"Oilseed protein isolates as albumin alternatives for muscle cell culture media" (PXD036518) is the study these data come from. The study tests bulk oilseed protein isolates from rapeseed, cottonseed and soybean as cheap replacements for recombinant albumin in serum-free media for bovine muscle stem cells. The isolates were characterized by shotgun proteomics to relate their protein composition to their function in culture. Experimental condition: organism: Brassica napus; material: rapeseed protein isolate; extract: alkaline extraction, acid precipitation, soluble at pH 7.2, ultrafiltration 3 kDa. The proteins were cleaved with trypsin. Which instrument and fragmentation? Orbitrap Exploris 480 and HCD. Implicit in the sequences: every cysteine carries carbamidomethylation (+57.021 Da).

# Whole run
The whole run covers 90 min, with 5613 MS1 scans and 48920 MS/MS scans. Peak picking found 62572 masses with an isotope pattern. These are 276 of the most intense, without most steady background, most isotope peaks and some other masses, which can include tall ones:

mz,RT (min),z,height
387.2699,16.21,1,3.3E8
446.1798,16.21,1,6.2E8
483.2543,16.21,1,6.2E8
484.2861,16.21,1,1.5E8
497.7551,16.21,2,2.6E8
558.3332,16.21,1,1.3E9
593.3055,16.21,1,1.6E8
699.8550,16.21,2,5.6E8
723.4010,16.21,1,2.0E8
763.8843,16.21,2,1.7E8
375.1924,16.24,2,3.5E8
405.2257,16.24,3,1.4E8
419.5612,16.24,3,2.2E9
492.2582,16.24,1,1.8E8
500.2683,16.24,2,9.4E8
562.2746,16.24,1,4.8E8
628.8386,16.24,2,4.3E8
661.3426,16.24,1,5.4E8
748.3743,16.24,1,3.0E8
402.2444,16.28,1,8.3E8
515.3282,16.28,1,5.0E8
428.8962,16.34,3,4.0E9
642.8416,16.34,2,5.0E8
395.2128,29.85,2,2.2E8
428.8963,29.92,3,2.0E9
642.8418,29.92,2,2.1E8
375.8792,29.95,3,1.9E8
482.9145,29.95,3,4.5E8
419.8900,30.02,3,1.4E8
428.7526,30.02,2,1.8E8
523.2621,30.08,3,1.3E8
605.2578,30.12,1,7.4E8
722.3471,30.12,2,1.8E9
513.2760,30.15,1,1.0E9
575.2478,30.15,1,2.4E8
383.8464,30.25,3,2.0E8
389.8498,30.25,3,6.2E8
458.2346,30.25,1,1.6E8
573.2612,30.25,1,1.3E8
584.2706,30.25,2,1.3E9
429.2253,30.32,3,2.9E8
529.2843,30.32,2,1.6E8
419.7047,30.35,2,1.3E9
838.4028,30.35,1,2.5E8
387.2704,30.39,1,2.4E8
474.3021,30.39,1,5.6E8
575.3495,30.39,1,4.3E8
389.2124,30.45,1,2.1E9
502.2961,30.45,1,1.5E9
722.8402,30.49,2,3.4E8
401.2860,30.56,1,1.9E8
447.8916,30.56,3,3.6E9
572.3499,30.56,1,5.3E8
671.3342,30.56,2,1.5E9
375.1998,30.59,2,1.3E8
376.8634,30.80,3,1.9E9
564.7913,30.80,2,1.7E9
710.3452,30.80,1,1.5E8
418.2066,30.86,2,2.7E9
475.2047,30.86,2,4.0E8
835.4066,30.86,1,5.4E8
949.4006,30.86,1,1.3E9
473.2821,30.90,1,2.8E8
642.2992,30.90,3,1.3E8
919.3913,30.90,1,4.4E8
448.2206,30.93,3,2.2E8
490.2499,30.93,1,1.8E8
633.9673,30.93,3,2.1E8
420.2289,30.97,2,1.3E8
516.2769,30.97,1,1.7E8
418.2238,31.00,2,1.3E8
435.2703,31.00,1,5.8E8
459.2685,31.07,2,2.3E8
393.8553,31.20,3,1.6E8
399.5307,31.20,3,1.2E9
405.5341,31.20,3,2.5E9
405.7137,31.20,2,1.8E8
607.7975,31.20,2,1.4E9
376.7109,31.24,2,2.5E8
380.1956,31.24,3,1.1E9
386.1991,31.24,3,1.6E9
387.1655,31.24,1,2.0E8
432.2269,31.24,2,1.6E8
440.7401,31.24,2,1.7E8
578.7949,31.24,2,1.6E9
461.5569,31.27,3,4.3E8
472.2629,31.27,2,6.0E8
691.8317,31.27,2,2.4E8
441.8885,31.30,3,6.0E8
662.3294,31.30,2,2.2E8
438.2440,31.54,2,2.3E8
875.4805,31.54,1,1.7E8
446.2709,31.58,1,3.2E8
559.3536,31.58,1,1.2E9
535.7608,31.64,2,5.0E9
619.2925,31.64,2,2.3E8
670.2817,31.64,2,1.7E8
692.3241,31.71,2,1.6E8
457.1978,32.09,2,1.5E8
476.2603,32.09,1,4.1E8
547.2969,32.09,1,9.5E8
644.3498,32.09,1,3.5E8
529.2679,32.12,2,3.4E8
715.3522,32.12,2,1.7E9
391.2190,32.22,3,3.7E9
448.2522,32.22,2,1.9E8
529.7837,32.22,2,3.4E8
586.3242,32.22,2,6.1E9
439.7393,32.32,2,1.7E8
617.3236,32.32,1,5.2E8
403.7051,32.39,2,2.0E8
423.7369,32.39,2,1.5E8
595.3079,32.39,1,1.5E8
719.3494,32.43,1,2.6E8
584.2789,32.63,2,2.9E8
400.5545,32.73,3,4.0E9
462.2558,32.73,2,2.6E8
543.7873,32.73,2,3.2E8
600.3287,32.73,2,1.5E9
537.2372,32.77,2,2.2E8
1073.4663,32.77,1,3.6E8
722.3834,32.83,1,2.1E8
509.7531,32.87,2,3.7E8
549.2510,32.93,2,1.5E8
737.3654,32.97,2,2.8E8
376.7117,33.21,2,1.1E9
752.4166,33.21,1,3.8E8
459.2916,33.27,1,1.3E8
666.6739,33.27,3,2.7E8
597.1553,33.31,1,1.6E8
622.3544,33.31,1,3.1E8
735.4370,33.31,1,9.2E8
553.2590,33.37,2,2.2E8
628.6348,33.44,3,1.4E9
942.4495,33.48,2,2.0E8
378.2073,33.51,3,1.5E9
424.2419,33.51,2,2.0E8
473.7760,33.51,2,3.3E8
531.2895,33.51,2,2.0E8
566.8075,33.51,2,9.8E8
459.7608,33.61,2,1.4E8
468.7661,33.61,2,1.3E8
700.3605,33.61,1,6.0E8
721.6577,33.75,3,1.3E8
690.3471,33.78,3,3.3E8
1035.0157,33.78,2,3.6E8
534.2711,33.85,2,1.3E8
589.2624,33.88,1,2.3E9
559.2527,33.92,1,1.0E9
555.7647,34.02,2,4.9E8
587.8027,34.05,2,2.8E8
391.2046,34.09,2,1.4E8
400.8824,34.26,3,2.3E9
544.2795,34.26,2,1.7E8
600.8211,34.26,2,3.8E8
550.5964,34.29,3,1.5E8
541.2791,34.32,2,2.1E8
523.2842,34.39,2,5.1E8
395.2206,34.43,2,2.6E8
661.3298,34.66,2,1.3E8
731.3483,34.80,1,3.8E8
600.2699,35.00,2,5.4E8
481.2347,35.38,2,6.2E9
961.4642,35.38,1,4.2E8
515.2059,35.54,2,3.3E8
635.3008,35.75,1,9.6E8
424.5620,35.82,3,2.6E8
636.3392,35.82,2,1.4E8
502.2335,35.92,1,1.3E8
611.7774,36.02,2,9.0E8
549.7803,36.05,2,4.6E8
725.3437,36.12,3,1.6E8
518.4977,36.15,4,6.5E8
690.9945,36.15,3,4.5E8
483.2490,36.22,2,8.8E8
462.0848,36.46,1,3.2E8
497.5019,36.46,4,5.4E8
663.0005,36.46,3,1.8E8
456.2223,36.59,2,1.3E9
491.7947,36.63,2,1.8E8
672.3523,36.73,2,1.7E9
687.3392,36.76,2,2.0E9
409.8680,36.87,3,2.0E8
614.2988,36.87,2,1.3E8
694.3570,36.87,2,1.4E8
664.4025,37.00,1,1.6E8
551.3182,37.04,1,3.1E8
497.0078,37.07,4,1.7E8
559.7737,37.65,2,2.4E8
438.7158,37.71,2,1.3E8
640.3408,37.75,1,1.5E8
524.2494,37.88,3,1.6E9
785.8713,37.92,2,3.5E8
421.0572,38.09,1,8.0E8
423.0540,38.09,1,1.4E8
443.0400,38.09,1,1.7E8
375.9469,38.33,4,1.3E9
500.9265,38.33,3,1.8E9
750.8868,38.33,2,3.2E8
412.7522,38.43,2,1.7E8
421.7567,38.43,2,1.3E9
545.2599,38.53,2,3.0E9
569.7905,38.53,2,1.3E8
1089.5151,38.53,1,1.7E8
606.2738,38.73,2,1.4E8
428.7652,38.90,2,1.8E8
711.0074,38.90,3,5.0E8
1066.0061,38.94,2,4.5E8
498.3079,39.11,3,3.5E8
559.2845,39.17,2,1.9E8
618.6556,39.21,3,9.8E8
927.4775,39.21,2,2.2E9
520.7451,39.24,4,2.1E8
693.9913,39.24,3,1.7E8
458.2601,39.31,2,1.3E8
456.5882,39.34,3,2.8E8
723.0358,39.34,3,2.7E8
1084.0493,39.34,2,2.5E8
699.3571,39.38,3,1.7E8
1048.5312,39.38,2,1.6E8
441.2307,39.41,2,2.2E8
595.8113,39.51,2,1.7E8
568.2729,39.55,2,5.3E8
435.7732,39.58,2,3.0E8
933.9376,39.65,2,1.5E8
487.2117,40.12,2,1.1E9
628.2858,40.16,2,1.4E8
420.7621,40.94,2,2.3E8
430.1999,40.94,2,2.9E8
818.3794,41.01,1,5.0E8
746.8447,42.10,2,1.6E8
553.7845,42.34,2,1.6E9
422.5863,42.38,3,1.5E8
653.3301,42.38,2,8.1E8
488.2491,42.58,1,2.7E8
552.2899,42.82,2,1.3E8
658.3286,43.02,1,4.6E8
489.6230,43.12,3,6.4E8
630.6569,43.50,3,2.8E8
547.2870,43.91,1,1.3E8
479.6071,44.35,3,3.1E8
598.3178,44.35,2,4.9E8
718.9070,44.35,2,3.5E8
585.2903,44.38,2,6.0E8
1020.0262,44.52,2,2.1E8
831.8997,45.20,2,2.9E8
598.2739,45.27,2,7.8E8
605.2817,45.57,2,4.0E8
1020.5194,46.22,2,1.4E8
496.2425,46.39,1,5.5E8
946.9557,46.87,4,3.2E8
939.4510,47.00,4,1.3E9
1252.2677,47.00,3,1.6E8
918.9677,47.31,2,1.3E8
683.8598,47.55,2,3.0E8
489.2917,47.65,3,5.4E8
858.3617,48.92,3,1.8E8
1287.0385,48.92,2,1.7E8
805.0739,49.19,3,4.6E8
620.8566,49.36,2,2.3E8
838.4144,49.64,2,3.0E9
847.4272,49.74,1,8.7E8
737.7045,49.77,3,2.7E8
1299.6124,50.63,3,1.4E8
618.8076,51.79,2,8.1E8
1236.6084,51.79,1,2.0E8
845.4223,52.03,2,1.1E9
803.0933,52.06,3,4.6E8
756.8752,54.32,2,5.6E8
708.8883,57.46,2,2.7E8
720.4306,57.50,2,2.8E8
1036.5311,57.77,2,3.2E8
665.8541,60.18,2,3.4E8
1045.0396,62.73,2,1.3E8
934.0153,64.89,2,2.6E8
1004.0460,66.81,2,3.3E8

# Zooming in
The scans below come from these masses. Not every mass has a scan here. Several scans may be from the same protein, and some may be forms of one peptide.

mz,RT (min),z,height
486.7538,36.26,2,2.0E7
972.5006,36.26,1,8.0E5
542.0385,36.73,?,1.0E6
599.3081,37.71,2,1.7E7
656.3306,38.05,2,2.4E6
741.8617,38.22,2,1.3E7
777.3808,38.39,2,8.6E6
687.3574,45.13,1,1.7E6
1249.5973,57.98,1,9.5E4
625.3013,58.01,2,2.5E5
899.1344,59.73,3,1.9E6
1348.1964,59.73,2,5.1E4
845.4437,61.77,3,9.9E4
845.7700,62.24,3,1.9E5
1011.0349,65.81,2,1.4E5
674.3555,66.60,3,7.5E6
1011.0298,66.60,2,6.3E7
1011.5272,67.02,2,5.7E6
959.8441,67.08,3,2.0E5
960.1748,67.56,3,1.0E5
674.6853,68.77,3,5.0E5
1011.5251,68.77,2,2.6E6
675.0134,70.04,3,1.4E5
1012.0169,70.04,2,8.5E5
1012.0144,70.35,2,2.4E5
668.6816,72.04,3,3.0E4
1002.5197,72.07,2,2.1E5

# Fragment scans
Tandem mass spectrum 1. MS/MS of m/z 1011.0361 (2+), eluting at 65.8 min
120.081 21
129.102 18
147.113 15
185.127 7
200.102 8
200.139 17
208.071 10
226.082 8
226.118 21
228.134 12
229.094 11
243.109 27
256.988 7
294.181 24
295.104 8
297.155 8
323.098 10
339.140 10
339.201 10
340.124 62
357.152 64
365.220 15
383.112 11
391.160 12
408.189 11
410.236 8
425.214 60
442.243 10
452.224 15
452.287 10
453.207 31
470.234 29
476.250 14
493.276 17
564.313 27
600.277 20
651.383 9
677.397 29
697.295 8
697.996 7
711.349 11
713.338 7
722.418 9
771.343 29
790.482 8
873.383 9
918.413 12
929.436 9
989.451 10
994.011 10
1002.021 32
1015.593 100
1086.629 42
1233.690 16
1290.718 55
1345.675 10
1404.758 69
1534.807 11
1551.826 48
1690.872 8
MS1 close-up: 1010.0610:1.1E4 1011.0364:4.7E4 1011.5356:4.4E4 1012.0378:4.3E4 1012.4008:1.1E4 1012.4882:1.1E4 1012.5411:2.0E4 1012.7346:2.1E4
Candidate peptides:
* QNNIFNGFAPQILAQAFK	99%
Protein: Cruciferin CRU4 (CRU4, P33522)
Annotated peaks: Imm-F 120.081 | y1-H2O 129.102 | y1 147.113 | int LA 185.127 | int AQ 200.102 | int NI-CO 200.139 | b2-NH3 226.082 | int PQ 226.118 | int NI 228.134 | int NN 229.094 | b2 243.109 | y2 294.181 | int APQ 297.155 | b3-H2O 339.140 | int PQI 339.201 | b3-NH3 340.124 | b3 357.152 | y3 365.220 | int APQI 410.236 | a4 442.243 | b4-H2O 452.224 | int PQIL 452.287 | b4-NH3 453.207 | b4 470.234 | y4-NH3 476.250 | y4 493.276 | y5 564.313 | b5-NH3 600.277 | int PQILAQ 651.383 | y6 677.397 | b6-H2O 713.338 | b7-NH3 771.343 | y7 790.482 | b8-NH3 918.413 | b9-NH3 989.451 | prec-H2O++ 1002.021 | y9 1015.593 | y10 1086.629 | y11 1233.690 | y12 1290.718 | y13 1404.758 | y14-NH3 1534.807 | y14 1551.826

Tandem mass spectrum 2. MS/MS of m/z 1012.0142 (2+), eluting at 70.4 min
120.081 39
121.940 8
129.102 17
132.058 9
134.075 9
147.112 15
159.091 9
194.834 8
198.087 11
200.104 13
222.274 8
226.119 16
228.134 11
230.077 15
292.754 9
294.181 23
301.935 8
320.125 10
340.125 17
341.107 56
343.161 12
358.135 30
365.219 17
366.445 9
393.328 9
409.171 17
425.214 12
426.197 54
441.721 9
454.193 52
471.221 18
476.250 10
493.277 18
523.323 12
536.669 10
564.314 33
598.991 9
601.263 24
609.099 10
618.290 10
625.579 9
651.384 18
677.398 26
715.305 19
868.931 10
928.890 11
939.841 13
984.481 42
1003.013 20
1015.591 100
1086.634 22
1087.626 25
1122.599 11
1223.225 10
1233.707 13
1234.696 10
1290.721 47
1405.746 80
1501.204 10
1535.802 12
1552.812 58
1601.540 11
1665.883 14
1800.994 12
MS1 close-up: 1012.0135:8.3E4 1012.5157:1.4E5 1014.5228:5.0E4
Against scan 1, the neutral mass is about 1.96 Da heavier. Shared peaks include that scan's y3, y4, y5, y6, y9, y10, y11 and y12.
Candidate peptides:
* QN(deam)NIFN(deam)GFAPQILAQAFK	80%
* QNN(deam)IFN(deam)GFAPQILAQAFK	15%
Protein: Cruciferin CRU4 (CRU4, P33522)
Annotated peaks (first sequence): Imm-F 120.081 | y1-H2O 129.102 | y1 147.112 | int AQ 200.104 | int PQ 226.119 | int NI 228.134 | int N(deam)N 230.077 | y2 294.181 | int FN(deam)G 320.125 | b3-H2O 340.125 | b3-NH3 341.107 | int N(deam)NI 343.161 | b3 358.135 | y3 365.219 | b4-NH3 454.193 | b4 471.221 | y4-NH3 476.250 | y4 493.277 | int PQILA 523.323 | y5 564.314 | b5-NH3 601.263 | b5 618.290 | int PQILAQ 651.384 | y6 677.398 | b6-H2O 715.305 | prec-H2O++ 1003.013 | y9 1015.591 | y10 1086.634 | y11 1233.707 | y12 1290.721 | y13 1405.746 | y14-NH3 1535.802 | y14 1552.812 | y15 1665.883

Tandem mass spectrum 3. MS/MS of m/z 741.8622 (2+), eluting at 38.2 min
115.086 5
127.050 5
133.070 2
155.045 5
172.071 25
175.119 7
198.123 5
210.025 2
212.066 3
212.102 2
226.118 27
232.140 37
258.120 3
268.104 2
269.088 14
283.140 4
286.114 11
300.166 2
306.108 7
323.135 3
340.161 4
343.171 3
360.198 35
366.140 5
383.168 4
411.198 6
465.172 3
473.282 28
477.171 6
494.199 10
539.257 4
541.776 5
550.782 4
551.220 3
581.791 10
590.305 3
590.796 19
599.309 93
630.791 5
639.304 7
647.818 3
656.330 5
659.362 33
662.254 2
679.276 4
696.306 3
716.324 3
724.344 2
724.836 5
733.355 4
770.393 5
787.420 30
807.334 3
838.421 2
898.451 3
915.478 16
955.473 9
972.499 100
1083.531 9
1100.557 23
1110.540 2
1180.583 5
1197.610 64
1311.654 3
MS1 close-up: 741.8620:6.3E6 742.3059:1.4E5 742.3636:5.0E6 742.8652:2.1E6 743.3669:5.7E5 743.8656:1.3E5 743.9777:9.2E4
Candidate peptides:
* GNNPQGQQWLQGR	99%
Protein: Cruciferin CRU4 (CRU4, P33522)
Annotated peaks: b2-NH3 155.045 | b2 172.071 | y1 175.119 | int PQ-CO 198.123 | int NP 212.102 | int PQ 226.118 | y2 232.140 | a3 258.120 | b3-H2O 268.104 | b3-NH3 269.088 | int PQG 283.140 | b3 286.114 | int NPQ 340.161 | y3-NH3 343.171 | y3 360.198 | b4-NH3 366.140 | b4 383.168 | int PQGQ 411.198 | y4 473.282 | b5-NH3 494.199 | int PQGQQ 539.257 | y9++ 550.782 | b6-NH3 551.220 | y10-NH3++ 590.796 | y10++ 599.309 | y11-NH3++ 647.818 | y11++ 656.330 | y5 659.362 | b7-NH3 679.276 | b7 696.306 | prec-NH3++ 733.355 | y6-NH3 770.393 | y6 787.420 | b8-NH3 807.334 | y7-NH3 898.451 | y7 915.478 | y8-NH3 955.473 | y8 972.499 | y9-NH3 1083.531 | y9 1100.557 | y10-NH3 1180.583 | y10 1197.610 | y11 1311.654

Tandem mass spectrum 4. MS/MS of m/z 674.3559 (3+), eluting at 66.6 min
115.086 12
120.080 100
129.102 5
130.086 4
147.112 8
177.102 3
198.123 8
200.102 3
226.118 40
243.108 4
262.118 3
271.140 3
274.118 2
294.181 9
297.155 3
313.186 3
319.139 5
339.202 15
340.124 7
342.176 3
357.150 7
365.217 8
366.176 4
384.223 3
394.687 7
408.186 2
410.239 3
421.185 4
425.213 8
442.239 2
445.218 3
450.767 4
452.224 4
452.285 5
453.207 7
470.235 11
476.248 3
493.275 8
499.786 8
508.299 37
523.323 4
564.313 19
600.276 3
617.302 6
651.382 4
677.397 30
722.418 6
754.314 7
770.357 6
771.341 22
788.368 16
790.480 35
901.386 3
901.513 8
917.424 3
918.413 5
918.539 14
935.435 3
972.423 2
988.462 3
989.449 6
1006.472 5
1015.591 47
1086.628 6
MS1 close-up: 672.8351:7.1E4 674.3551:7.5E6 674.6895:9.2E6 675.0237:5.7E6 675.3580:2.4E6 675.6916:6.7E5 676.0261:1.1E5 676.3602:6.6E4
Same neutral mass as scan 1, in a different charge state. The peaks in common include that scan's y2, y3, y4, y5, y6, y7, y9 and y10.
Candidate peptides:
* QNNIFNGFAPQILAQAFK	99%
Protein: Cruciferin CRU4 (CRU4, P33522)
Annotated peaks: Imm-F 120.080 | y1-H2O 129.102 | y1-NH3 130.086 | y1 147.112 | int PQ-CO 198.123 | int AQ 200.102 | int PQ 226.118 | b2 243.108 | int FN 262.118 | int AQA 271.140 | y2 294.181 | int APQ 297.155 | int LAQ 313.186 | int FNG 319.139 | y6++ 339.202 | b3-NH3 340.124 | int NNI 342.176 | b3 357.150 | y3 365.217 | int LAQA 384.223 | int APQI 410.239 | a4 442.239 | b4-H2O 452.224 | int PQIL 452.285 | b4-NH3 453.207 | b4 470.235 | y4-NH3 476.248 | y4 493.275 | y9-NH3++ 499.786 | y9++ 508.299 | int PQILA 523.323 | y5 564.313 | b5-NH3 600.276 | b5 617.302 | int PQILAQ 651.382 | y6 677.397 | b7-H2O 770.357 | b7-NH3 771.341 | b7 788.368 | y7 790.480 | y8-NH3 901.513 | b8-H2O 917.424 | b8-NH3 918.413 | y8 918.539 | b8 935.435 | b9-H2O 988.462 | b9-NH3 989.449 | b9 1006.472 | y9 1015.591 | y10 1086.628

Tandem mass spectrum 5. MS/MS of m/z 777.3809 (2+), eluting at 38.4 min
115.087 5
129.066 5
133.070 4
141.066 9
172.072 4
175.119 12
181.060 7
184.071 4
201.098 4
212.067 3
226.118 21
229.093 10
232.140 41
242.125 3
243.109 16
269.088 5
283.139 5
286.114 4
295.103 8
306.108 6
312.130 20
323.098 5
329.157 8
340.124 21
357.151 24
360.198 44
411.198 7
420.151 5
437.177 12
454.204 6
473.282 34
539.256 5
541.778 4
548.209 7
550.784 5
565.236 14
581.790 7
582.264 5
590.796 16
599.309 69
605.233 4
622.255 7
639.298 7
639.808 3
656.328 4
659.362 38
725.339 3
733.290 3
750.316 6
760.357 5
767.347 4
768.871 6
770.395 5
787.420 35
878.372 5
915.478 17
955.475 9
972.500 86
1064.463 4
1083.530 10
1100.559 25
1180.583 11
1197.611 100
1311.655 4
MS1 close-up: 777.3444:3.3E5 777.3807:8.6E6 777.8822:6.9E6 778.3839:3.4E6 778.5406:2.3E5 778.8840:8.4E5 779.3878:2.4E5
Relative to scan 3, the neutral mass is about 71.04 Da heavier. Recurring here: scan 3's y7, y8, y9, y9++, y10, y10++, y11 and y11++. Shifted by that mass: scan 3's b2 to 243.109 (b3 here), b3 to 357.151 (b4 here), b4 to 454.204 (b5 here), b7 to 767.347 (b8 here).
Candidate peptides:
* AGNNPQGQQWLQGR	99%
Protein: Cruciferin CRU4 (CRU4, P33522)
Annotated peaks: b2 129.066 | int GN 172.072 | y1 175.119 | int NN-CO 201.098 | int PQ 226.118 | int NN 229.093 | y2 232.140 | b3 243.109 | int PQG 283.139 | int GNN 286.114 | a4 329.157 | b4-NH3 340.124 | b4 357.151 | y3 360.198 | int PQGQ 411.198 | b5-NH3 437.177 | b5 454.204 | y4 473.282 | int PQGQQ 539.256 | y9++ 550.784 | b6-NH3 565.236 | b6 582.264 | y10-NH3++ 590.796 | y10++ 599.309 | b7-NH3 622.255 | y11++ 656.328 | y5 659.362 | int PQGQQW 725.339 | b8-NH3 750.316 | b8 767.347 | prec-NH3++ 768.871 | y6-NH3 770.395 | y6 787.420 | b9-NH3 878.372 | y7 915.478 | y8-NH3 955.475 | y8 972.500 | b10-NH3 1064.463 | y9-NH3 1083.530 | y9 1100.559 | y10-NH3 1180.583 | y10 1197.611 | y11 1311.655

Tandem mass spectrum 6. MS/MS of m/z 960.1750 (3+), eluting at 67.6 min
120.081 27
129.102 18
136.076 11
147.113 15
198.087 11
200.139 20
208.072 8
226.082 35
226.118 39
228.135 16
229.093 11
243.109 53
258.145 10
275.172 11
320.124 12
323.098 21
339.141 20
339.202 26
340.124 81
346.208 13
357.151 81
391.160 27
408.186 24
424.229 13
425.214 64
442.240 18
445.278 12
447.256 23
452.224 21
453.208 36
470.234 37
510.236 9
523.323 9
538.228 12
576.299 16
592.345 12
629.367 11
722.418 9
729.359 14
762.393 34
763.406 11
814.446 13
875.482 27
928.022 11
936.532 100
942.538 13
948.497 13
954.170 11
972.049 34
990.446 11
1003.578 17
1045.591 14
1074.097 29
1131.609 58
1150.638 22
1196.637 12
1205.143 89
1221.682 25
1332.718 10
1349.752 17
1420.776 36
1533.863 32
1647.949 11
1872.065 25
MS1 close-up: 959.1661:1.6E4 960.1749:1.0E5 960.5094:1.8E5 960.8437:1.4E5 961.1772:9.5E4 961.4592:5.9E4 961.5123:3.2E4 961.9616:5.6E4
Against scan 1, this peptide measures about 857.45 Da heavier. The peaks in common include scan 1's b2, b3, b4 and y1.
Candidate peptides:
* QNNIFN(deam)GFAPQILAQAFKISVETAQK	99%
Protein: Cruciferin CRU4 (CRU4, P33522)
Annotated peaks: Imm-F 120.081 | y1-H2O 129.102 | y1 147.113 | int NI-CO 200.139 | b2-NH3 226.082 | int PQ 226.118 | int NI 228.135 | int NN 229.093 | b2 243.109 | y2-NH3 258.145 | y2 275.172 | int FN(deam)G 320.124 | b3-H2O 339.141 | int PQI 339.202 | b3-NH3 340.124 | y3 346.208 | b3 357.151 | int N(deam)GFA 391.160 | a4 442.240 | y4 447.256 | b4-H2O 452.224 | b4-NH3 453.208 | b4 470.234 | int PQILA 523.323 | y5 576.299 | y7 762.393 | y8 875.482 | y17-NH3++ 928.022 | y17++ 936.532 | prec-H2O+++ 954.170 | y18++ 972.049 | y9 1003.578 | y19++ 1045.591 | y20++ 1074.097 | y21++ 1131.609 | y10 1150.638 | y22-NH3++ 1196.637 | y22++ 1205.143 | y11 1221.682 | y12-NH3 1332.718 | y12 1349.752 | y13 1420.776 | y14 1533.863 | y17 1872.065

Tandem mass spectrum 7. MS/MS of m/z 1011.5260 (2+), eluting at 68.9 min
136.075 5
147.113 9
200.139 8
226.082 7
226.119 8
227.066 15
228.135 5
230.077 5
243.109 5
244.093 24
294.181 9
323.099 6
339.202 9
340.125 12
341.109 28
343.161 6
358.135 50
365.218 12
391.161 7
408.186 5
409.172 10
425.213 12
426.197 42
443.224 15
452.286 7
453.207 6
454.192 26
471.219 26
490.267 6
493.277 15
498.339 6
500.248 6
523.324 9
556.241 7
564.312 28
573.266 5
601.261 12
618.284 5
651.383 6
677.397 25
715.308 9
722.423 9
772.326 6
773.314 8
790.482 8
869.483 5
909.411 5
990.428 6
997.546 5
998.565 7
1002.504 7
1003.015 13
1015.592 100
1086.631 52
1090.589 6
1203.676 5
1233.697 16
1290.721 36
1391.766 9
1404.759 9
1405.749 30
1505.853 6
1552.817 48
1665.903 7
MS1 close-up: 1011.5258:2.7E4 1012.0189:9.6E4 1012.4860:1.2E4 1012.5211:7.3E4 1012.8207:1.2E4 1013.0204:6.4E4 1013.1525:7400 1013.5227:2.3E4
Compared with scan 1, the neutral mass is about 0.98 Da heavier. The peaks in common include that scan's y5, y6, y7, y9, y10, y11, y12 and y13. Shifted by that mass: scan 1's b2 to 244.093, b3 to 358.135, b4 to 471.219.
Candidate peptides:
* QN(deam)NIFNGFAPQILAQAFK	90%
Protein: Cruciferin CRU4 (CRU4, P33522)
Annotated peaks: y1 147.113 | int NI-CO 200.139 | b2-H2O 226.082 | int PQ 226.119 | b2-NH3 227.066 | int NI 228.135 | int N(deam)N 230.077 | b2 244.093 | y2 294.181 | int PQI 339.202 | b3-H2O 340.125 | b3-NH3 341.109 | int N(deam)NI 343.161 | b3 358.135 | y3 365.218 | a4 443.224 | int PQIL 452.286 | b4-H2O 453.207 | b4-NH3 454.192 | b4 471.219 | y4 493.277 | int PQILA 523.324 | y5 564.312 | b5-NH3 601.261 | b5 618.284 | int PQILAQ 651.383 | y6 677.397 | b6-NH3 715.308 | b7-NH3 772.326 | y7 790.482 | b9-NH3 990.428 | y9-NH3 998.565 | prec-NH3++ 1003.015 | y9 1015.592 | y10 1086.631 | y11 1233.697 | y12 1290.721 | y13 1404.759

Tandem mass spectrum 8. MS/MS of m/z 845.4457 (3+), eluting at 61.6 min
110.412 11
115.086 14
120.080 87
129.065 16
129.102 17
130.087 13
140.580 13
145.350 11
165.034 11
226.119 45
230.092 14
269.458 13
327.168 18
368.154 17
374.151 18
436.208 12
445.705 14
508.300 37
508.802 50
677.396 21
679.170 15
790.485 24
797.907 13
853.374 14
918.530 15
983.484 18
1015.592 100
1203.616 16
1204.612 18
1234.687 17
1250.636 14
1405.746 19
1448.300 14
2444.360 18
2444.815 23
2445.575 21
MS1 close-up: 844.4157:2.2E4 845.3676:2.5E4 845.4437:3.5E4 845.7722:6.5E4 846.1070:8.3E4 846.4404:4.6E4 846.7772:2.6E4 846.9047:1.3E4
Candidate peptides:
* QQQKQNNIFN(deam)GFAPQILAQAFK	25%
* QQQKQN(deam)NIFNGFAPQILAQAFK	25%
* QQQKQNN(deam)IFNGFAPQILAQAFK	20%
* QQQKQ(deam)NNIFNGFAPQILAQAFK	5%
Protein: Cruciferin CRU4 (CRU4, P33522), if the peptide is right
Annotated peaks (first sequence): Imm-F 120.080 | y1-H2O 129.102 | y1-NH3 130.087 | int PQ 226.119 | b3-NH3 368.154 | y9++ 508.300 | y6 677.396 | y7 790.485 | y8 918.530 | y9 1015.592 | y13 1405.746

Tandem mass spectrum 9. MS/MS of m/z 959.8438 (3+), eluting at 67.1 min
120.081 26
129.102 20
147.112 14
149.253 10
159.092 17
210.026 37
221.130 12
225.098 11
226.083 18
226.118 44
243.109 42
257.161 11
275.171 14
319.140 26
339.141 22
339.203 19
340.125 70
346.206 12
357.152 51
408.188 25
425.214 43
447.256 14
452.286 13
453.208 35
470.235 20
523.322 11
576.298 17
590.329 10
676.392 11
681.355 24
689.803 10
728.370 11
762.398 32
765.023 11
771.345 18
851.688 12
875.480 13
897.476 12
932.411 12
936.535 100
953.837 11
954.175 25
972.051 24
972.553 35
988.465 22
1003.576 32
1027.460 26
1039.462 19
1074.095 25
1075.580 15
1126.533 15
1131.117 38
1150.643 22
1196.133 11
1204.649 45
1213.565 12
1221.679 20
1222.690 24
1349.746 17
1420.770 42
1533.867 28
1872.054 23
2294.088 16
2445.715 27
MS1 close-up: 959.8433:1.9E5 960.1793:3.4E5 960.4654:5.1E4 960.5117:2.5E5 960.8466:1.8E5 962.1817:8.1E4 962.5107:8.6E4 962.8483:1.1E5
Against scan 6, this peptide measures about 0.99 Da lighter. Recurring here: scan 6's y11, y12, y13, y14, y17, y17++, y18++ and y20++. Moved by the same mass, divided by the ion's charge: that scan's y21++ to 1131.117, y22++ to 1204.649.
Candidate peptides:
* QNNIFNGFAPQILAQAFKISVETAQK	99%
Protein: Cruciferin CRU4 (CRU4, P33522)
Annotated peaks: Imm-F 120.081 | y1-H2O 129.102 | y1 147.112 | b2-H2O 225.098 | b2-NH3 226.083 | int PQ 226.118 | b2 243.109 | y2-H2O 257.161 | y2 275.171 | int FNG 319.140 | b3-H2O 339.141 | int PQI 339.203 | b3-NH3 340.125 | y3 346.206 | b3 357.152 | y4 447.256 | int PQIL 452.286 | b4-NH3 453.208 | b4 470.235 | int PQILA 523.322 | y5 576.298 | y7 762.398 | b7-NH3 771.345 | y8 875.480 | y17++ 936.535 | prec-H2O+++ 953.837 | prec-NH3+++ 954.175 | y18++ 972.051 | y18++ M+1 972.553 | b9-H2O 988.465 | y9 1003.576 | y20++ 1074.095 | y21++ 1131.117 | y10 1150.643 | y22-NH3++ 1196.133 | y22++ 1204.649 | b11-H2O 1213.565 | y11 1221.679 | y11 M+1 1222.690 | y12 1349.746 | y13 1420.770 | y14 1533.867 | y17 1872.054

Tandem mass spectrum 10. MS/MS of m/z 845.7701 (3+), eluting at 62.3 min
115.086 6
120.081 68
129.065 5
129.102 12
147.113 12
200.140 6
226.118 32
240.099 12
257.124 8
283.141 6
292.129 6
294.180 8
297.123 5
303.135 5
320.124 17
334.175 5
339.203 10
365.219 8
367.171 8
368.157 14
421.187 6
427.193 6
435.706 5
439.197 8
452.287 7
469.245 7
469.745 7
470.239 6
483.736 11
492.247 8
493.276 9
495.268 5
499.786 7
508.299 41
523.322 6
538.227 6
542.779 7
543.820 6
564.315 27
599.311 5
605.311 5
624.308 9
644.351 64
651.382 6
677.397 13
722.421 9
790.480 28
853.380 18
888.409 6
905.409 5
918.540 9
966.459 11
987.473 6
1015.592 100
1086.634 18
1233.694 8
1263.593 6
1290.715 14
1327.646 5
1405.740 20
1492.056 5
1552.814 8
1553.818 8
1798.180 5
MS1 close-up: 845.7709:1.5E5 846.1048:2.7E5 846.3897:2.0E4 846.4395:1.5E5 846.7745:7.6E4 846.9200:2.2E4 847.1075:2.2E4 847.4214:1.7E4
Candidate peptides:
* QQQKQN(deam)NIFN(deam)GFAPQILAQAFK	45%
* QQQKQNN(deam)IFN(deam)GFAPQILAQAFK	30%
* QQQKQ(deam)NNIFN(deam)GFAPQILAQAFK	20%
Protein: Cruciferin CRU4 (CRU4, P33522)
Annotated peaks (first sequence): Imm-F 120.081 | y1-H2O 129.102 | y1 147.113 | int PQ 226.118 | b2-NH3 240.099 | b2 257.124 | y2 294.180 | int FN(deam)G 320.124 | y6++ 339.203 | y3 365.219 | b3-H2O 367.171 | b3-NH3 368.157 | b7-NH3++ 427.193 | b7++ 435.706 | int PQIL 452.287 | b8-NH3++ 483.736 | b8++ 492.247 | y4 493.276 | b4-H2O 495.268 | y9-NH3++ 499.786 | y9++ 508.299 | int PQILA 523.322 | y10++ 543.820 | y5 564.315 | b5-NH3 624.308 | int PQILAQ 651.382 | y6 677.397 | y7 790.480 | b7-NH3 853.380 | y8 918.540 | b8-NH3 966.459 | y9 1015.592 | y10 1086.634 | y11 1233.694 | y12 1290.715 | y13 1405.740 | y14 1552.814 | y14 M+1 1553.818

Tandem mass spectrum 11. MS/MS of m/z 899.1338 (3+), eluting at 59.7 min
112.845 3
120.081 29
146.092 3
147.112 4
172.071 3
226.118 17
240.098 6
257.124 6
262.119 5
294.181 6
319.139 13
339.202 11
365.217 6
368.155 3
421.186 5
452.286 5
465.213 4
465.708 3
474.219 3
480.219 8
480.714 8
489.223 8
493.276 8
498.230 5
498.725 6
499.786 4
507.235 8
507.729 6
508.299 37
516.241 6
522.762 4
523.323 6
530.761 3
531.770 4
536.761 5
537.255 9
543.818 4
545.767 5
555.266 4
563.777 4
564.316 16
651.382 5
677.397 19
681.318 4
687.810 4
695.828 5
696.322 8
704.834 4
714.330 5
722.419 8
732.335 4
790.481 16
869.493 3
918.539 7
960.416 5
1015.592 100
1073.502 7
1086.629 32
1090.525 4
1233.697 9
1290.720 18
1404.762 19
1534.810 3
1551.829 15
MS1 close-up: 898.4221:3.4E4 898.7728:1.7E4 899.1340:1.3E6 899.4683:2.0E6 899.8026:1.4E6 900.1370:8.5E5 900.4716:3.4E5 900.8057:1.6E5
Relative to scan 1, this peptide measures about 674.32 Da heavier. Shared peaks include that scan's y6, y7, y9, y10, y11, y12, y13 and y14.
Candidate peptides:
* QQQK(hex)QNNIFNGFAPQILAQAFK	90%
Protein: Cruciferin CRU4 (CRU4, P33522)
Annotated peaks: Imm-F 120.081 | y1 147.112 | int NG 172.071 | int PQ 226.118 | b2-NH3 240.098 | b2 257.124 | int FN 262.119 | y2 294.181 | int FNG 319.139 | y6++ 339.202 | y3 365.217 | b3-NH3 368.155 | int PQIL 452.286 | y4 493.276 | y9-NH3++ 499.786 | b7-H2O++ 507.235 | b7-NH3++ 507.729 | y9++ 508.299 | b7++ 516.241 | int PQILA 523.323 | y10++ 543.818 | b8-H2O++ 563.777 | y5 564.316 | int PQILAQ 651.382 | y6 677.397 | y7 790.481 | y8 918.539 | y9 1015.592 | y10 1086.629 | y11 1233.697 | y12 1290.720 | y13 1404.762 | y14-NH3 1534.810 | y14 1551.829

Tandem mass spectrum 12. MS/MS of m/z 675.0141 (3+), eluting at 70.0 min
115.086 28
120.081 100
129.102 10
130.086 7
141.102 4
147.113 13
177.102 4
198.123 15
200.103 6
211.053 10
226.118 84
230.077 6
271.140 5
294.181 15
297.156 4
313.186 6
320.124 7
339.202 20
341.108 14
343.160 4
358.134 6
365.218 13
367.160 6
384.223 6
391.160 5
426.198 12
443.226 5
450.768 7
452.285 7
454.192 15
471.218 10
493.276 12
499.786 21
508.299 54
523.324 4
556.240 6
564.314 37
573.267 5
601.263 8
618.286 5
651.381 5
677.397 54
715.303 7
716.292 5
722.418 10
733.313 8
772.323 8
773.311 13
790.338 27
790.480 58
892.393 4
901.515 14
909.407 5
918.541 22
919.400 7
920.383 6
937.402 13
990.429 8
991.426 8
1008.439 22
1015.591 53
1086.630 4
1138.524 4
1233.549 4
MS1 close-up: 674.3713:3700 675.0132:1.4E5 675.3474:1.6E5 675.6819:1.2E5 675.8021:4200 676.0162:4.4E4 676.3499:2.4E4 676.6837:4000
Compared with scan 7, the neutral mass is about 0.98 Da heavier. Recurring here: that scan's y2, y3, y4, y5, y6, y7, y9 and y10.
Candidate peptides:
* QN(deam)NIFN(deam)GFAPQILAQAFK	55%
* QNN(deam)IFN(deam)GFAPQILAQAFK	45%
Protein: Cruciferin CRU4 (CRU4, P33522)
Annotated peaks (first sequence): Imm-F 120.081 | y1-H2O 129.102 | y1-NH3 130.086 | y1 147.113 | int PQ-CO 198.123 | int AQ 200.103 | int PQ 226.118 | int N(deam)N 230.077 | int AQA 271.140 | y2 294.181 | int APQ 297.156 | int LAQ 313.186 | int FN(deam)G 320.124 | y6++ 339.202 | b3-NH3 341.108 | int N(deam)NI 343.160 | b3 358.134 | y3 365.218 | int LAQA 384.223 | int N(deam)GFA 391.160 | a4 443.226 | int PQIL 452.285 | b4-NH3 454.192 | b4 471.218 | y4 493.276 | y9-NH3++ 499.786 | y9++ 508.299 | int PQILA 523.324 | y5 564.314 | b5-NH3 601.263 | b5 618.286 | int PQILAQ 651.381 | y6 677.397 | b6-H2O 715.303 | b6-NH3 716.292 | b6 733.313 | b7-H2O 772.323 | b7-NH3 773.311 | b7 790.338 | y7 790.480 | y8-NH3 901.515 | a8 909.407 | y8 918.541 | b8-H2O 919.400 | b8-NH3 920.383 | b8 937.402 | b9-H2O 990.429 | b9-H2O M+1 991.426 | b9 1008.439 | y9 1015.591 | y10 1086.630 | b11 1233.549

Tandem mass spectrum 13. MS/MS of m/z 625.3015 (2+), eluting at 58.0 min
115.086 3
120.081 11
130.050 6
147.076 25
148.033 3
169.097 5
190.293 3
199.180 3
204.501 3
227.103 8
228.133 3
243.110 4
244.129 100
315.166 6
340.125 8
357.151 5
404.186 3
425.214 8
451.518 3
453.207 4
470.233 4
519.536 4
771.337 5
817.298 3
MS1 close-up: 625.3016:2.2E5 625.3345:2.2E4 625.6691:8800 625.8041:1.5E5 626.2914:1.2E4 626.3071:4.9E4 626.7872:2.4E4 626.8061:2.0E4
Against scan 4, the neutral mass is about 771.46 Da lighter. The peaks in common include scan 4's b2, b3 and b4. Shifted by that mass: scan 4's y8 to 147.076 (y1 here), y9 to 244.129 (y2 here), y10 to 315.166 (y3 here).
Candidate peptides:
* QNNIFNGFAPQ	99%
Protein: Cruciferin CRU4 (CRU4, P33522)
Annotated peaks: Imm-F 120.081 | y1-NH3 130.050 | y1 147.076 | int AP 169.097 | y2-NH3 227.103 | int NI 228.133 | b2 243.110 | y2 244.129 | y3 315.166 | b3-NH3 340.125 | b3 357.151 | b4-NH3 453.207 | b4 470.233 | b7-NH3 771.337

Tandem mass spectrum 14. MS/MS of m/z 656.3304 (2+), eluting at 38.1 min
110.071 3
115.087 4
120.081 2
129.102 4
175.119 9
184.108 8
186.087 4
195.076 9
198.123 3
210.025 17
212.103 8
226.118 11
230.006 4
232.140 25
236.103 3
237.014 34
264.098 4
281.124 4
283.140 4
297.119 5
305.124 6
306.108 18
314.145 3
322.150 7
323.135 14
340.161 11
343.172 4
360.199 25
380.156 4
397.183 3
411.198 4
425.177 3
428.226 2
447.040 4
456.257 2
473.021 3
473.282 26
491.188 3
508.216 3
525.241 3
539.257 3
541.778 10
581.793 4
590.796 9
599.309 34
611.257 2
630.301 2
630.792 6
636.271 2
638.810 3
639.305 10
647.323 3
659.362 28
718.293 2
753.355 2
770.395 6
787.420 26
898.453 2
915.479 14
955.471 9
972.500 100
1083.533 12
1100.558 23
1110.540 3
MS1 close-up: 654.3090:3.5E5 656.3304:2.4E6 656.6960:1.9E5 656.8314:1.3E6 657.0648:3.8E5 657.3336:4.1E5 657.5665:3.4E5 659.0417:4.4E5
Compared with scan 3, this peptide measures about 171.06 Da lighter. Recurring here: scan 3's y3, y4, y5, y6, y7, y8, y9 and y10++. Moved by the same mass: that scan's b4 to 212.103 (b2 here), b7 to 525.241 (b5 here).
Candidate peptides:
* NPQGQQWLQGR	99%
Protein: Cruciferin CRU4 (CRU4, P33522)
Annotated peaks: y1 175.119 | a2 184.108 | int QG 186.087 | b2-NH3 195.076 | int PQ-CO 198.123 | b2 212.103 | int PQ 226.118 | y2 232.140 | int PQG 283.140 | int QGQ 314.145 | b3-H2O 322.150 | b3-NH3 323.135 | b3 340.161 | y3-NH3 343.172 | y3 360.199 | b4-NH3 380.156 | b4 397.183 | int PQGQ 411.198 | int QWL 428.226 | y4-NH3 456.257 | y4 473.282 | b5-NH3 508.216 | b5 525.241 | int PQGQQ 539.257 | y10-NH3++ 590.796 | y10++ 599.309 | b6-NH3 636.271 | prec-H2O++ 647.323 | y5 659.362 | y6-NH3 770.395 | y6 787.420 | y7-NH3 898.453 | y7 915.479 | y8-NH3 955.471 | y8 972.500 | y9-NH3 1083.533 | y9 1100.558

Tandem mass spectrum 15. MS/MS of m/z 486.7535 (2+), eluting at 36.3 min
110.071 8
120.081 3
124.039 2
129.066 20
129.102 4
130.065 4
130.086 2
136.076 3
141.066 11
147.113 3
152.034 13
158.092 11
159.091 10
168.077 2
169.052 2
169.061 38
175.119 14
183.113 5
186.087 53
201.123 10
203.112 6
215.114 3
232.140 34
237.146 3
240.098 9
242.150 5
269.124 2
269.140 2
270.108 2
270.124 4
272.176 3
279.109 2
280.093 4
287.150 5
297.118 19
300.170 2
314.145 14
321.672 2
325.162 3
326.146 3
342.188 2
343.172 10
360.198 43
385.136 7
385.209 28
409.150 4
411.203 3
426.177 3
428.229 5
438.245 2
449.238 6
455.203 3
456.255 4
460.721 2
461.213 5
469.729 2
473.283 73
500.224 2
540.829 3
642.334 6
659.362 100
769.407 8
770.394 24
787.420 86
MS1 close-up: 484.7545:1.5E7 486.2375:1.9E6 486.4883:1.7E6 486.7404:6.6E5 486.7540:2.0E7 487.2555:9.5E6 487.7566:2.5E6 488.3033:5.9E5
Against scan 14, this peptide measures about 339.15 Da lighter. The peaks in common include scan 14's y1, y2, y3, y4, y5 and y6. Moved by the same mass: that scan's b5 to 186.087 (b2 here).
Candidate peptides:
* GQQWLQGR	99%
Protein: Cruciferin CRU4 (CRU4, P33522)
Annotated peaks: a2 158.092 | Imm-W 159.091 | b2-H2O 168.077 | b2-NH3 169.061 | y1 175.119 | b2 186.087 | y2-NH3 215.114 | y2 232.140 | y4++ 237.146 | int LQ 242.150 | int WL-CO 272.176 | b3-NH3 297.118 | int WL 300.170 | b3 314.145 | y5-NH3++ 321.672 | y3-H2O 342.188 | y3-NH3 343.172 | y3 360.198 | int QWL 428.229 | y4-NH3 456.255 | y4 473.283 | b4 500.224 | y5-NH3 642.334 | y5 659.362 | y6-NH3 770.394 | y6 787.420

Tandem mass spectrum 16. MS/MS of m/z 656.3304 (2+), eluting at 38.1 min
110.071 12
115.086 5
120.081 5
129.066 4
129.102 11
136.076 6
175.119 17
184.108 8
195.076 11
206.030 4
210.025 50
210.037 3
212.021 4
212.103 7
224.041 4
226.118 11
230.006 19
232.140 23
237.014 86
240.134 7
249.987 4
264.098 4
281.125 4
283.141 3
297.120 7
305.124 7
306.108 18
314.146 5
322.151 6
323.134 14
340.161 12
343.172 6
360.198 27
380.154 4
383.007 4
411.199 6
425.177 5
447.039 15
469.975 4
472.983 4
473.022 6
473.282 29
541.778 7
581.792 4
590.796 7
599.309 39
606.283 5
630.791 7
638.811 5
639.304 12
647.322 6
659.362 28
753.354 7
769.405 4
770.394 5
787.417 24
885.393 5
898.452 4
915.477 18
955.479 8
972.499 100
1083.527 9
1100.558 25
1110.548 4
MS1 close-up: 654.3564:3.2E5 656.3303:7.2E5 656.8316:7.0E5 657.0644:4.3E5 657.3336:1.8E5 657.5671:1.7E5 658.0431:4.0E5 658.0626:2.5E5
The same precursor as scan 14 and at about the same time. The peaks in common include that scan's y3, y4, y5, y6, y7, y8, y9 and y10++.
Candidate peptides:
* NPQGQQWLQGR	99%
Protein: Cruciferin CRU4 (CRU4, P33522)
Annotated peaks: y1 175.119 | a2 184.108 | b2-NH3 195.076 | b2 212.103 | int PQ 226.118 | y2 232.140 | int PQG 283.141 | int QGQ 314.146 | b3-H2O 322.151 | b3-NH3 323.134 | b3 340.161 | y3-NH3 343.172 | y3 360.198 | b4-NH3 380.154 | int PQGQ 411.199 | y4 473.282 | y10-NH3++ 590.796 | y10++ 599.309 | prec-H2O++ 647.322 | y5 659.362 | y6-NH3 770.394 | y6 787.417 | y7-NH3 898.452 | y7 915.477 | y8-NH3 955.479 | y8 972.499 | y9-NH3 1083.527 | y9 1100.558

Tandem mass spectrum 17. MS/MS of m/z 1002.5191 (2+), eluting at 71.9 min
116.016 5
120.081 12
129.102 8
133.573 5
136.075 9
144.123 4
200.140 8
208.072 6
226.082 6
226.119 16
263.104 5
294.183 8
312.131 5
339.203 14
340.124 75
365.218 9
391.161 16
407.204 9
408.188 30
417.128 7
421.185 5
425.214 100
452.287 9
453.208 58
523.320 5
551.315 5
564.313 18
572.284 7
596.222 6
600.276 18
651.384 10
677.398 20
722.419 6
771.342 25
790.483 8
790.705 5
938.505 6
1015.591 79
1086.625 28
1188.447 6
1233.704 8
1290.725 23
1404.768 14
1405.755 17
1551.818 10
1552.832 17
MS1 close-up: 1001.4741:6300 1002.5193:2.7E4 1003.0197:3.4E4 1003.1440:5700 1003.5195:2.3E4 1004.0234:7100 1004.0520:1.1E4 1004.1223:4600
Against scan 4, the neutral mass is about 17.02 Da lighter. Recurring here: scan 4's y2, y3, y5, y6, y7, y9 and y10. Moved by the same mass: that scan's b2 to 226.082, b3 to 340.124, b4 to 453.208, b5 to 600.276, b7 to 771.342.
Candidate peptides:
* (pyro)-QNNIFNGFAPQILAQAFK	99%
Protein: Cruciferin CRU4 (CRU4, P33522)
Annotated peaks: Imm-F 120.081 | y1-H2O 129.102 | b2-H2O 208.072 | b2 226.082 | int PQ 226.119 | y2 294.183 | a3 312.131 | int PQI 339.203 | b3 340.124 | y3 365.218 | a4 425.214 | int PQIL 452.287 | b4 453.208 | int PQILA 523.320 | y5 564.313 | a5 572.284 | b5 600.276 | int PQILAQ 651.384 | y6 677.398 | b7 771.342 | y7 790.483 | y9 1015.591 | y10 1086.625 | y11 1233.704 | y12 1290.725 | y13 1404.768 | y14 1551.818 | y14 M+1 1552.832

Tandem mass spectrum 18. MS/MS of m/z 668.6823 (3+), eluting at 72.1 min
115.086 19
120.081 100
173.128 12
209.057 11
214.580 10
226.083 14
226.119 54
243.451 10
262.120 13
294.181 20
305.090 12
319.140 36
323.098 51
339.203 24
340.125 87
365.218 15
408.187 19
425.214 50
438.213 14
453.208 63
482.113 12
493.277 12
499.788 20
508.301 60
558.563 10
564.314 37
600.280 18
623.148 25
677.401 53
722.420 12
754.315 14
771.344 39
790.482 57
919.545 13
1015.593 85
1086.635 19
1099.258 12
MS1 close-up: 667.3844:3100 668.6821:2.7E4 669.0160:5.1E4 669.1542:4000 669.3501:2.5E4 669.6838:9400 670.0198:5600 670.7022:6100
The same neutral mass as scan 17, at another charge and at about the same time. Shared peaks include scan 17's b7, y2, y3, y5, y6, y7, y9 and y10.
Candidate peptides:
* (pyro)-QNNIFNGFAPQILAQAFK	99%
Protein: Cruciferin CRU4 (CRU4, P33522)
Annotated peaks: Imm-F 120.081 | b2-NH3 209.057 | b2 226.083 | int PQ 226.119 | int FN 262.120 | y2 294.181 | int FNG 319.140 | b3-NH3 323.098 | y6++ 339.203 | b3 340.125 | y3 365.218 | a4 425.214 | b4 453.208 | y4 493.277 | y9-NH3++ 499.788 | y9++ 508.301 | y5 564.314 | b5 600.280 | y6 677.401 | b7-NH3 754.315 | b7 771.344 | y7 790.482 | y9 1015.593 | y10 1086.635

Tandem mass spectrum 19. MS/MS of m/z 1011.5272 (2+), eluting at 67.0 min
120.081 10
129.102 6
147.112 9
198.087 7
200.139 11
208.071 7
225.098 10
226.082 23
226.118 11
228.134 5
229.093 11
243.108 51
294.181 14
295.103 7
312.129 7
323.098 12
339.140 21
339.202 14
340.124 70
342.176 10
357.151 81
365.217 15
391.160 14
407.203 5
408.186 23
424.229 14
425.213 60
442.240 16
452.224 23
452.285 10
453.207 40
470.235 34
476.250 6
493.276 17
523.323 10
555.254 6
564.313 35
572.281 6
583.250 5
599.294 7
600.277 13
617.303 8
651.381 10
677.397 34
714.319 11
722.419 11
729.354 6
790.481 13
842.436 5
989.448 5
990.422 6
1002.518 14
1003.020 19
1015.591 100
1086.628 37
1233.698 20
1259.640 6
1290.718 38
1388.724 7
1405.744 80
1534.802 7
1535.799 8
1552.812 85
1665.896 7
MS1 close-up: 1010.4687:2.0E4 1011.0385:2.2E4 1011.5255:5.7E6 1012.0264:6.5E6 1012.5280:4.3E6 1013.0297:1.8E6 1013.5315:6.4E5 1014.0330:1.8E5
The same precursor as scan 7, but 2 min earlier. A modification may sit on another residue here, which would move the fragments between the two sites. Recurring here: that scan's y4, y5, y6, y7, y9, y10, y11 and y12.
Candidate peptides:
* QNNIFN(deam)GFAPQILAQAFK	99%
Protein: Cruciferin CRU4 (CRU4, P33522)
Annotated peaks: Imm-F 120.081 | y1-H2O 129.102 | y1 147.112 | int NI-CO 200.139 | b2-H2O 225.098 | b2-NH3 226.082 | int PQ 226.118 | int NI 228.134 | int NN 229.093 | b2 243.108 | y2 294.181 | b3-H2O 339.140 | int PQI 339.202 | b3-NH3 340.124 | int NNI 342.176 | b3 357.151 | y3 365.217 | int N(deam)GFA 391.160 | a4 442.240 | b4-H2O 452.224 | int PQIL 452.285 | b4-NH3 453.207 | b4 470.235 | y4-NH3 476.250 | y4 493.276 | int PQILA 523.323 | y5 564.313 | b5-H2O 599.294 | b5-NH3 600.277 | b5 617.303 | int PQILAQ 651.381 | y6 677.397 | b6-H2O 714.319 | y7 790.481 | b9-H2O 989.448 | b9-NH3 990.422 | prec-H2O++ 1002.518 | prec-NH3++ 1003.020 | y9 1015.591 | y10 1086.628 | y11 1233.698 | y12 1290.718 | y13-NH3 1388.724 | y13 1405.744 | y14-NH3 1535.799 | y14 1552.812 | y15 1665.896

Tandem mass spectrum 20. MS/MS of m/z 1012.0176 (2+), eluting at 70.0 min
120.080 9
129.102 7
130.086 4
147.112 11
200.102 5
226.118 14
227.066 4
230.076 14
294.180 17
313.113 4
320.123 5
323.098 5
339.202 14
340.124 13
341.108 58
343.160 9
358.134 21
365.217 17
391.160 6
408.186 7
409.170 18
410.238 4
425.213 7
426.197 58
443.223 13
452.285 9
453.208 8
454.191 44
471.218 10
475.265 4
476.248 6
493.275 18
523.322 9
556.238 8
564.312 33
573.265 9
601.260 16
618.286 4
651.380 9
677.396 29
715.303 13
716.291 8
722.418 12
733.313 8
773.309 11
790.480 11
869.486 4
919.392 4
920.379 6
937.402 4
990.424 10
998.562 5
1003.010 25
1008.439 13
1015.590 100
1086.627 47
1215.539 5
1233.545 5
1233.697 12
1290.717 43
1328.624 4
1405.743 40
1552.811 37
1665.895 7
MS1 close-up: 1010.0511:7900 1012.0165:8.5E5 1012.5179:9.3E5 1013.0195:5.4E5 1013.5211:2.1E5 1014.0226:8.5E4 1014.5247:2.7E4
Relative to scan 19, this peptide measures about 0.98 Da heavier. Shared peaks include that scan's y7, y9, y10, y11, y12, y13, y14 and y15. Shifted by that mass: that scan's b3 to 358.134, b4 to 471.218, b5 to 618.286.
Candidate peptides:
* QN(deam)NIFN(deam)GFAPQILAQAFK	95%
Protein: Cruciferin CRU4 (CRU4, P33522)
Annotated peaks: Imm-F 120.080 | y1-H2O 129.102 | y1-NH3 130.086 | y1 147.112 | int AQ 200.102 | int PQ 226.118 | b2-NH3 227.066 | int N(deam)N 230.076 | y2 294.180 | int FN(deam)G 320.123 | int PQI 339.202 | b3-H2O 340.124 | b3-NH3 341.108 | int N(deam)NI 343.160 | b3 358.134 | y3 365.217 | int N(deam)GFA 391.160 | int APQI 410.238 | a4 443.223 | int PQIL 452.285 | b4-H2O 453.208 | b4-NH3 454.191 | b4 471.218 | y4-H2O 475.265 | y4-NH3 476.248 | y4 493.275 | int PQILA 523.322 | y5 564.312 | b5-NH3 601.260 | b5 618.286 | int PQILAQ 651.380 | y6 677.396 | b6-H2O 715.303 | b6-NH3 716.291 | b6 733.313 | b7-NH3 773.309 | y7 790.480 | b8-H2O 919.392 | b8-NH3 920.379 | b8 937.402 | b9-H2O 990.424 | y9-NH3 998.562 | prec-H2O++ 1003.010 | b9 1008.439 | y9 1015.590 | y10 1086.627 | b11-H2O 1215.539 | b11 1233.545 | y11 1233.697 | y12 1290.717 | b12-H2O 1328.624 | y13 1405.743 | y14 1552.811 | y15 1665.895

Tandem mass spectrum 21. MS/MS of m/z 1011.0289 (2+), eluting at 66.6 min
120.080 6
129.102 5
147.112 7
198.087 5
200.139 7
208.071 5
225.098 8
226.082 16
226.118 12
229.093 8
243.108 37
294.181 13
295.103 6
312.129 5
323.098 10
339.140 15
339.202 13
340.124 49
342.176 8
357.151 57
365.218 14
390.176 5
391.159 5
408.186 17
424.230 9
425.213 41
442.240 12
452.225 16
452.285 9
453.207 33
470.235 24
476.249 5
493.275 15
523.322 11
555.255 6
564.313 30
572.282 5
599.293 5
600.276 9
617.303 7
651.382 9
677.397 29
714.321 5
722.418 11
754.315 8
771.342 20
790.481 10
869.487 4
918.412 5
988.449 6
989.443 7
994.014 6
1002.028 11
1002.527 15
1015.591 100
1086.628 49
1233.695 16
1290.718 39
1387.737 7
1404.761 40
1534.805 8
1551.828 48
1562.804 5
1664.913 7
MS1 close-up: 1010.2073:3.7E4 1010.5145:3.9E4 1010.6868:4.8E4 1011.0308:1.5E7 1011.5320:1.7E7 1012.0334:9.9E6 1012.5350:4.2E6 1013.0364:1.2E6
Same neutral mass as scan 4, at another charge and at about the same time. Recurring here: scan 4's y2, y3, y4, y5, y6, y7, y9 and y10.
Candidate peptides:
* QNNIFNGFAPQILAQAFK	99%
Protein: Cruciferin CRU4 (CRU4, P33522)
Annotated peaks: Imm-F 120.080 | y1-H2O 129.102 | y1 147.112 | b2-H2O 225.098 | b2-NH3 226.082 | int PQ 226.118 | int NN 229.093 | b2 243.108 | y2 294.181 | b3-H2O 339.140 | int PQI 339.202 | b3-NH3 340.124 | int NNI 342.176 | b3 357.151 | y3 365.218 | int NGFA 390.176 | a4 442.240 | b4-H2O 452.225 | int PQIL 452.285 | b4-NH3 453.207 | b4 470.235 | y4-NH3 476.249 | y4 493.275 | int PQILA 523.322 | y5 564.313 | b5-H2O 599.293 | b5-NH3 600.276 | b5 617.303 | int PQILAQ 651.382 | y6 677.397 | b6-NH3 714.321 | b7-NH3 771.342 | y7 790.481 | b8-NH3 918.412 | b9-NH3 989.443 | prec-H2O++ 1002.028 | prec-NH3++ 1002.527 | y9 1015.591 | y10 1086.628 | y11 1233.695 | y12 1290.718 | y13-NH3 1387.737 | y13 1404.761 | y14-NH3 1534.805 | y14 1551.828 | y15 1664.913

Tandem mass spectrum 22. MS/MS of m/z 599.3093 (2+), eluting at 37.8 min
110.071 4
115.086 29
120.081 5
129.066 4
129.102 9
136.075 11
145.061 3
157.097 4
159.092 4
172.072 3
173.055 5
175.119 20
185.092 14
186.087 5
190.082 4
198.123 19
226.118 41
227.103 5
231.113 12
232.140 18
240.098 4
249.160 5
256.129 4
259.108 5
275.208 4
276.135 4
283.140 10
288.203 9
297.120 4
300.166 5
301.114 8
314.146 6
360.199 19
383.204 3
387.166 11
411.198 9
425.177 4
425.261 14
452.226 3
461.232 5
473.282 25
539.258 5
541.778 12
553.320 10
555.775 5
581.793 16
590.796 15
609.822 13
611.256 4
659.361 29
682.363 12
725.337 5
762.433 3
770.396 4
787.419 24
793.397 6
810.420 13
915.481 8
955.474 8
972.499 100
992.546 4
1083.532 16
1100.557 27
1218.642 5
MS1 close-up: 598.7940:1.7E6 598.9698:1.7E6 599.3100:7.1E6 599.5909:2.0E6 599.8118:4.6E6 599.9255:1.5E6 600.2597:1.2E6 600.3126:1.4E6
Compared with scan 14, this peptide measures about 114.04 Da lighter. The peaks in common include scan 14's y2, y3, y4, y5, y6, y7, y8 and y9. Moved by the same mass: that scan's b3 to 226.118 (b2 here), b4 to 283.140 (b3 here), b5 to 411.198 (b4 here).
Candidate peptides:
* PQGQQWLQGR	99%
Protein: Cruciferin CRU4 (CRU4, P33522)
Annotated peaks: Imm-W 159.092 | y1 175.119 | int QG 186.087 | a2 198.123 | b2 226.118 | y2 232.140 | b3 283.140 | int QGQ 314.146 | y3 360.199 | a4 383.204 | b4 411.198 | y4 473.282 | b5 539.258 | prec-NH3++ 590.796 | y5 659.361 | b6 725.337 | y6-NH3 770.396 | y6 787.419 | y7 915.481 | y8-NH3 955.474 | y8 972.499 | y9-NH3 1083.532 | y9 1100.557

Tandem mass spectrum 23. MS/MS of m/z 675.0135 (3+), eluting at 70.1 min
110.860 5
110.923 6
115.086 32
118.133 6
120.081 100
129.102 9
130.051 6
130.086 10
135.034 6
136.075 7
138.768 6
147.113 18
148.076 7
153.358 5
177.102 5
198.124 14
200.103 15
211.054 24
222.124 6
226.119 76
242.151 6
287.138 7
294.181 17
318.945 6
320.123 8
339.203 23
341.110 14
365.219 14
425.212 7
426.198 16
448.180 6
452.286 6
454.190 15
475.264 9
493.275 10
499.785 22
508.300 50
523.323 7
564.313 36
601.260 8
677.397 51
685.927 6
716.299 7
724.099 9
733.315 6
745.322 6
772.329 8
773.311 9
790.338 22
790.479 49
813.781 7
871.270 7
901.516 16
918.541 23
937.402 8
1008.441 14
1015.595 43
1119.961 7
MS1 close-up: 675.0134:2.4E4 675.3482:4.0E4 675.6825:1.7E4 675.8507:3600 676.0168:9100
Candidate peptides:
* QN(deam)NIFN(deam)GFAPQILAQAFK	40%
* QNN(deam)IFN(deam)GFAPQILAQAFK	35%
* QN(deam)N(deam)IFNGFAPQILAQAFK	10%
* Q(deam)N(deam)NIFNGFAPQILAQAFK	5%
Protein: Cruciferin CRU4 (CRU4, P33522)
Annotated peaks (first sequence): Imm-F 120.081 | y1-H2O 129.102 | y1-NH3 130.086 | y1 147.113 | int PQ-CO 198.124 | int AQ 200.103 | int PQ 226.119 | int QI 242.151 | y2 294.181 | int FN(deam)G 320.123 | y6++ 339.203 | b3-NH3 341.110 | y3 365.219 | int PQIL 452.286 | b4-NH3 454.190 | y4-H2O 475.264 | y4 493.275 | y9-NH3++ 499.785 | y9++ 508.300 | int PQILA 523.323 | y5 564.313 | b5-NH3 601.260 | y6 677.397 | b6 733.315 | b7-H2O 772.329 | b7-NH3 773.311 | b7 790.338 | y7 790.479 | y8-NH3 901.516 | y8 918.541 | b8 937.402 | b9 1008.441 | y9 1015.595

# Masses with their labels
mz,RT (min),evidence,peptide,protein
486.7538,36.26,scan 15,GQQWLQGR,CRU4
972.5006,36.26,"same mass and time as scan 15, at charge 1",GQQWLQGR,CRU4
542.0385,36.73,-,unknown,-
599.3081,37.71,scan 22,PQGQQWLQGR,CRU4
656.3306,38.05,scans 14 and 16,NPQGQQWLQGR,CRU4
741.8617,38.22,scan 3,GNNPQGQQWLQGR,CRU4
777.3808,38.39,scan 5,AGNNPQGQQWLQGR,CRU4
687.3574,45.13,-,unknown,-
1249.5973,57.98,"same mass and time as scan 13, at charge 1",QNNIFNGFAPQ,CRU4
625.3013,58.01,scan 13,QNNIFNGFAPQ,CRU4
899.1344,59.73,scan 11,QQQK(hex)QNNIFNGFAPQILAQAFK,CRU4
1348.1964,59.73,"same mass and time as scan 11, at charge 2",QQQK(hex)QNNIFNGFAPQILAQAFK,CRU4
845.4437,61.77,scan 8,QQQKQNNIFN(deam)GFAPQILAQAFK (only a guess),"CRU4, if the peptide is right"
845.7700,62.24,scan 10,QQQKQN(deam)NIFN(deam)GFAPQILAQAFK (site uncertain),CRU4
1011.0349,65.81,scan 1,QNNIFNGFAPQILAQAFK,CRU4
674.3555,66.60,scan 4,QNNIFNGFAPQILAQAFK,CRU4
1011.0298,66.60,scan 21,QNNIFNGFAPQILAQAFK,CRU4
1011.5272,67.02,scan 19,QNNIFN(deam)GFAPQILAQAFK,CRU4
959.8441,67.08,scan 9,QNNIFNGFAPQILAQAFKISVETAQK,CRU4
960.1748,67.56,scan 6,QNNIFN(deam)GFAPQILAQAFKISVETAQK,CRU4
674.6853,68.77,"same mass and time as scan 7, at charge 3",QN(deam)NIFNGFAPQILAQAFK,CRU4
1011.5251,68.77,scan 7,QN(deam)NIFNGFAPQILAQAFK,CRU4
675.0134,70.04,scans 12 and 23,QN(deam)NIFN(deam)GFAPQILAQAFK (site uncertain),CRU4
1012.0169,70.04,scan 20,QN(deam)NIFN(deam)GFAPQILAQAFK,CRU4
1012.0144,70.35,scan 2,QN(deam)NIFN(deam)GFAPQILAQAFK (site uncertain),CRU4
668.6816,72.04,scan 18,(pyro)-QNNIFNGFAPQILAQAFK,CRU4
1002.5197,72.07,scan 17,(pyro)-QNNIFNGFAPQILAQAFK,CRU4

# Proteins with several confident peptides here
- Scans 1, 2, 3, 4, 5, 6, 7, 9, 10, 11, 12, 13, 14, 15, 16, 17, 18, 19, 20, 21, 22 and 23: 9 peptides of Cruciferin CRU4 (CRU4, P33522). These scans cover residues 194-237 of its 465 residues. Scan 8 may belong here too.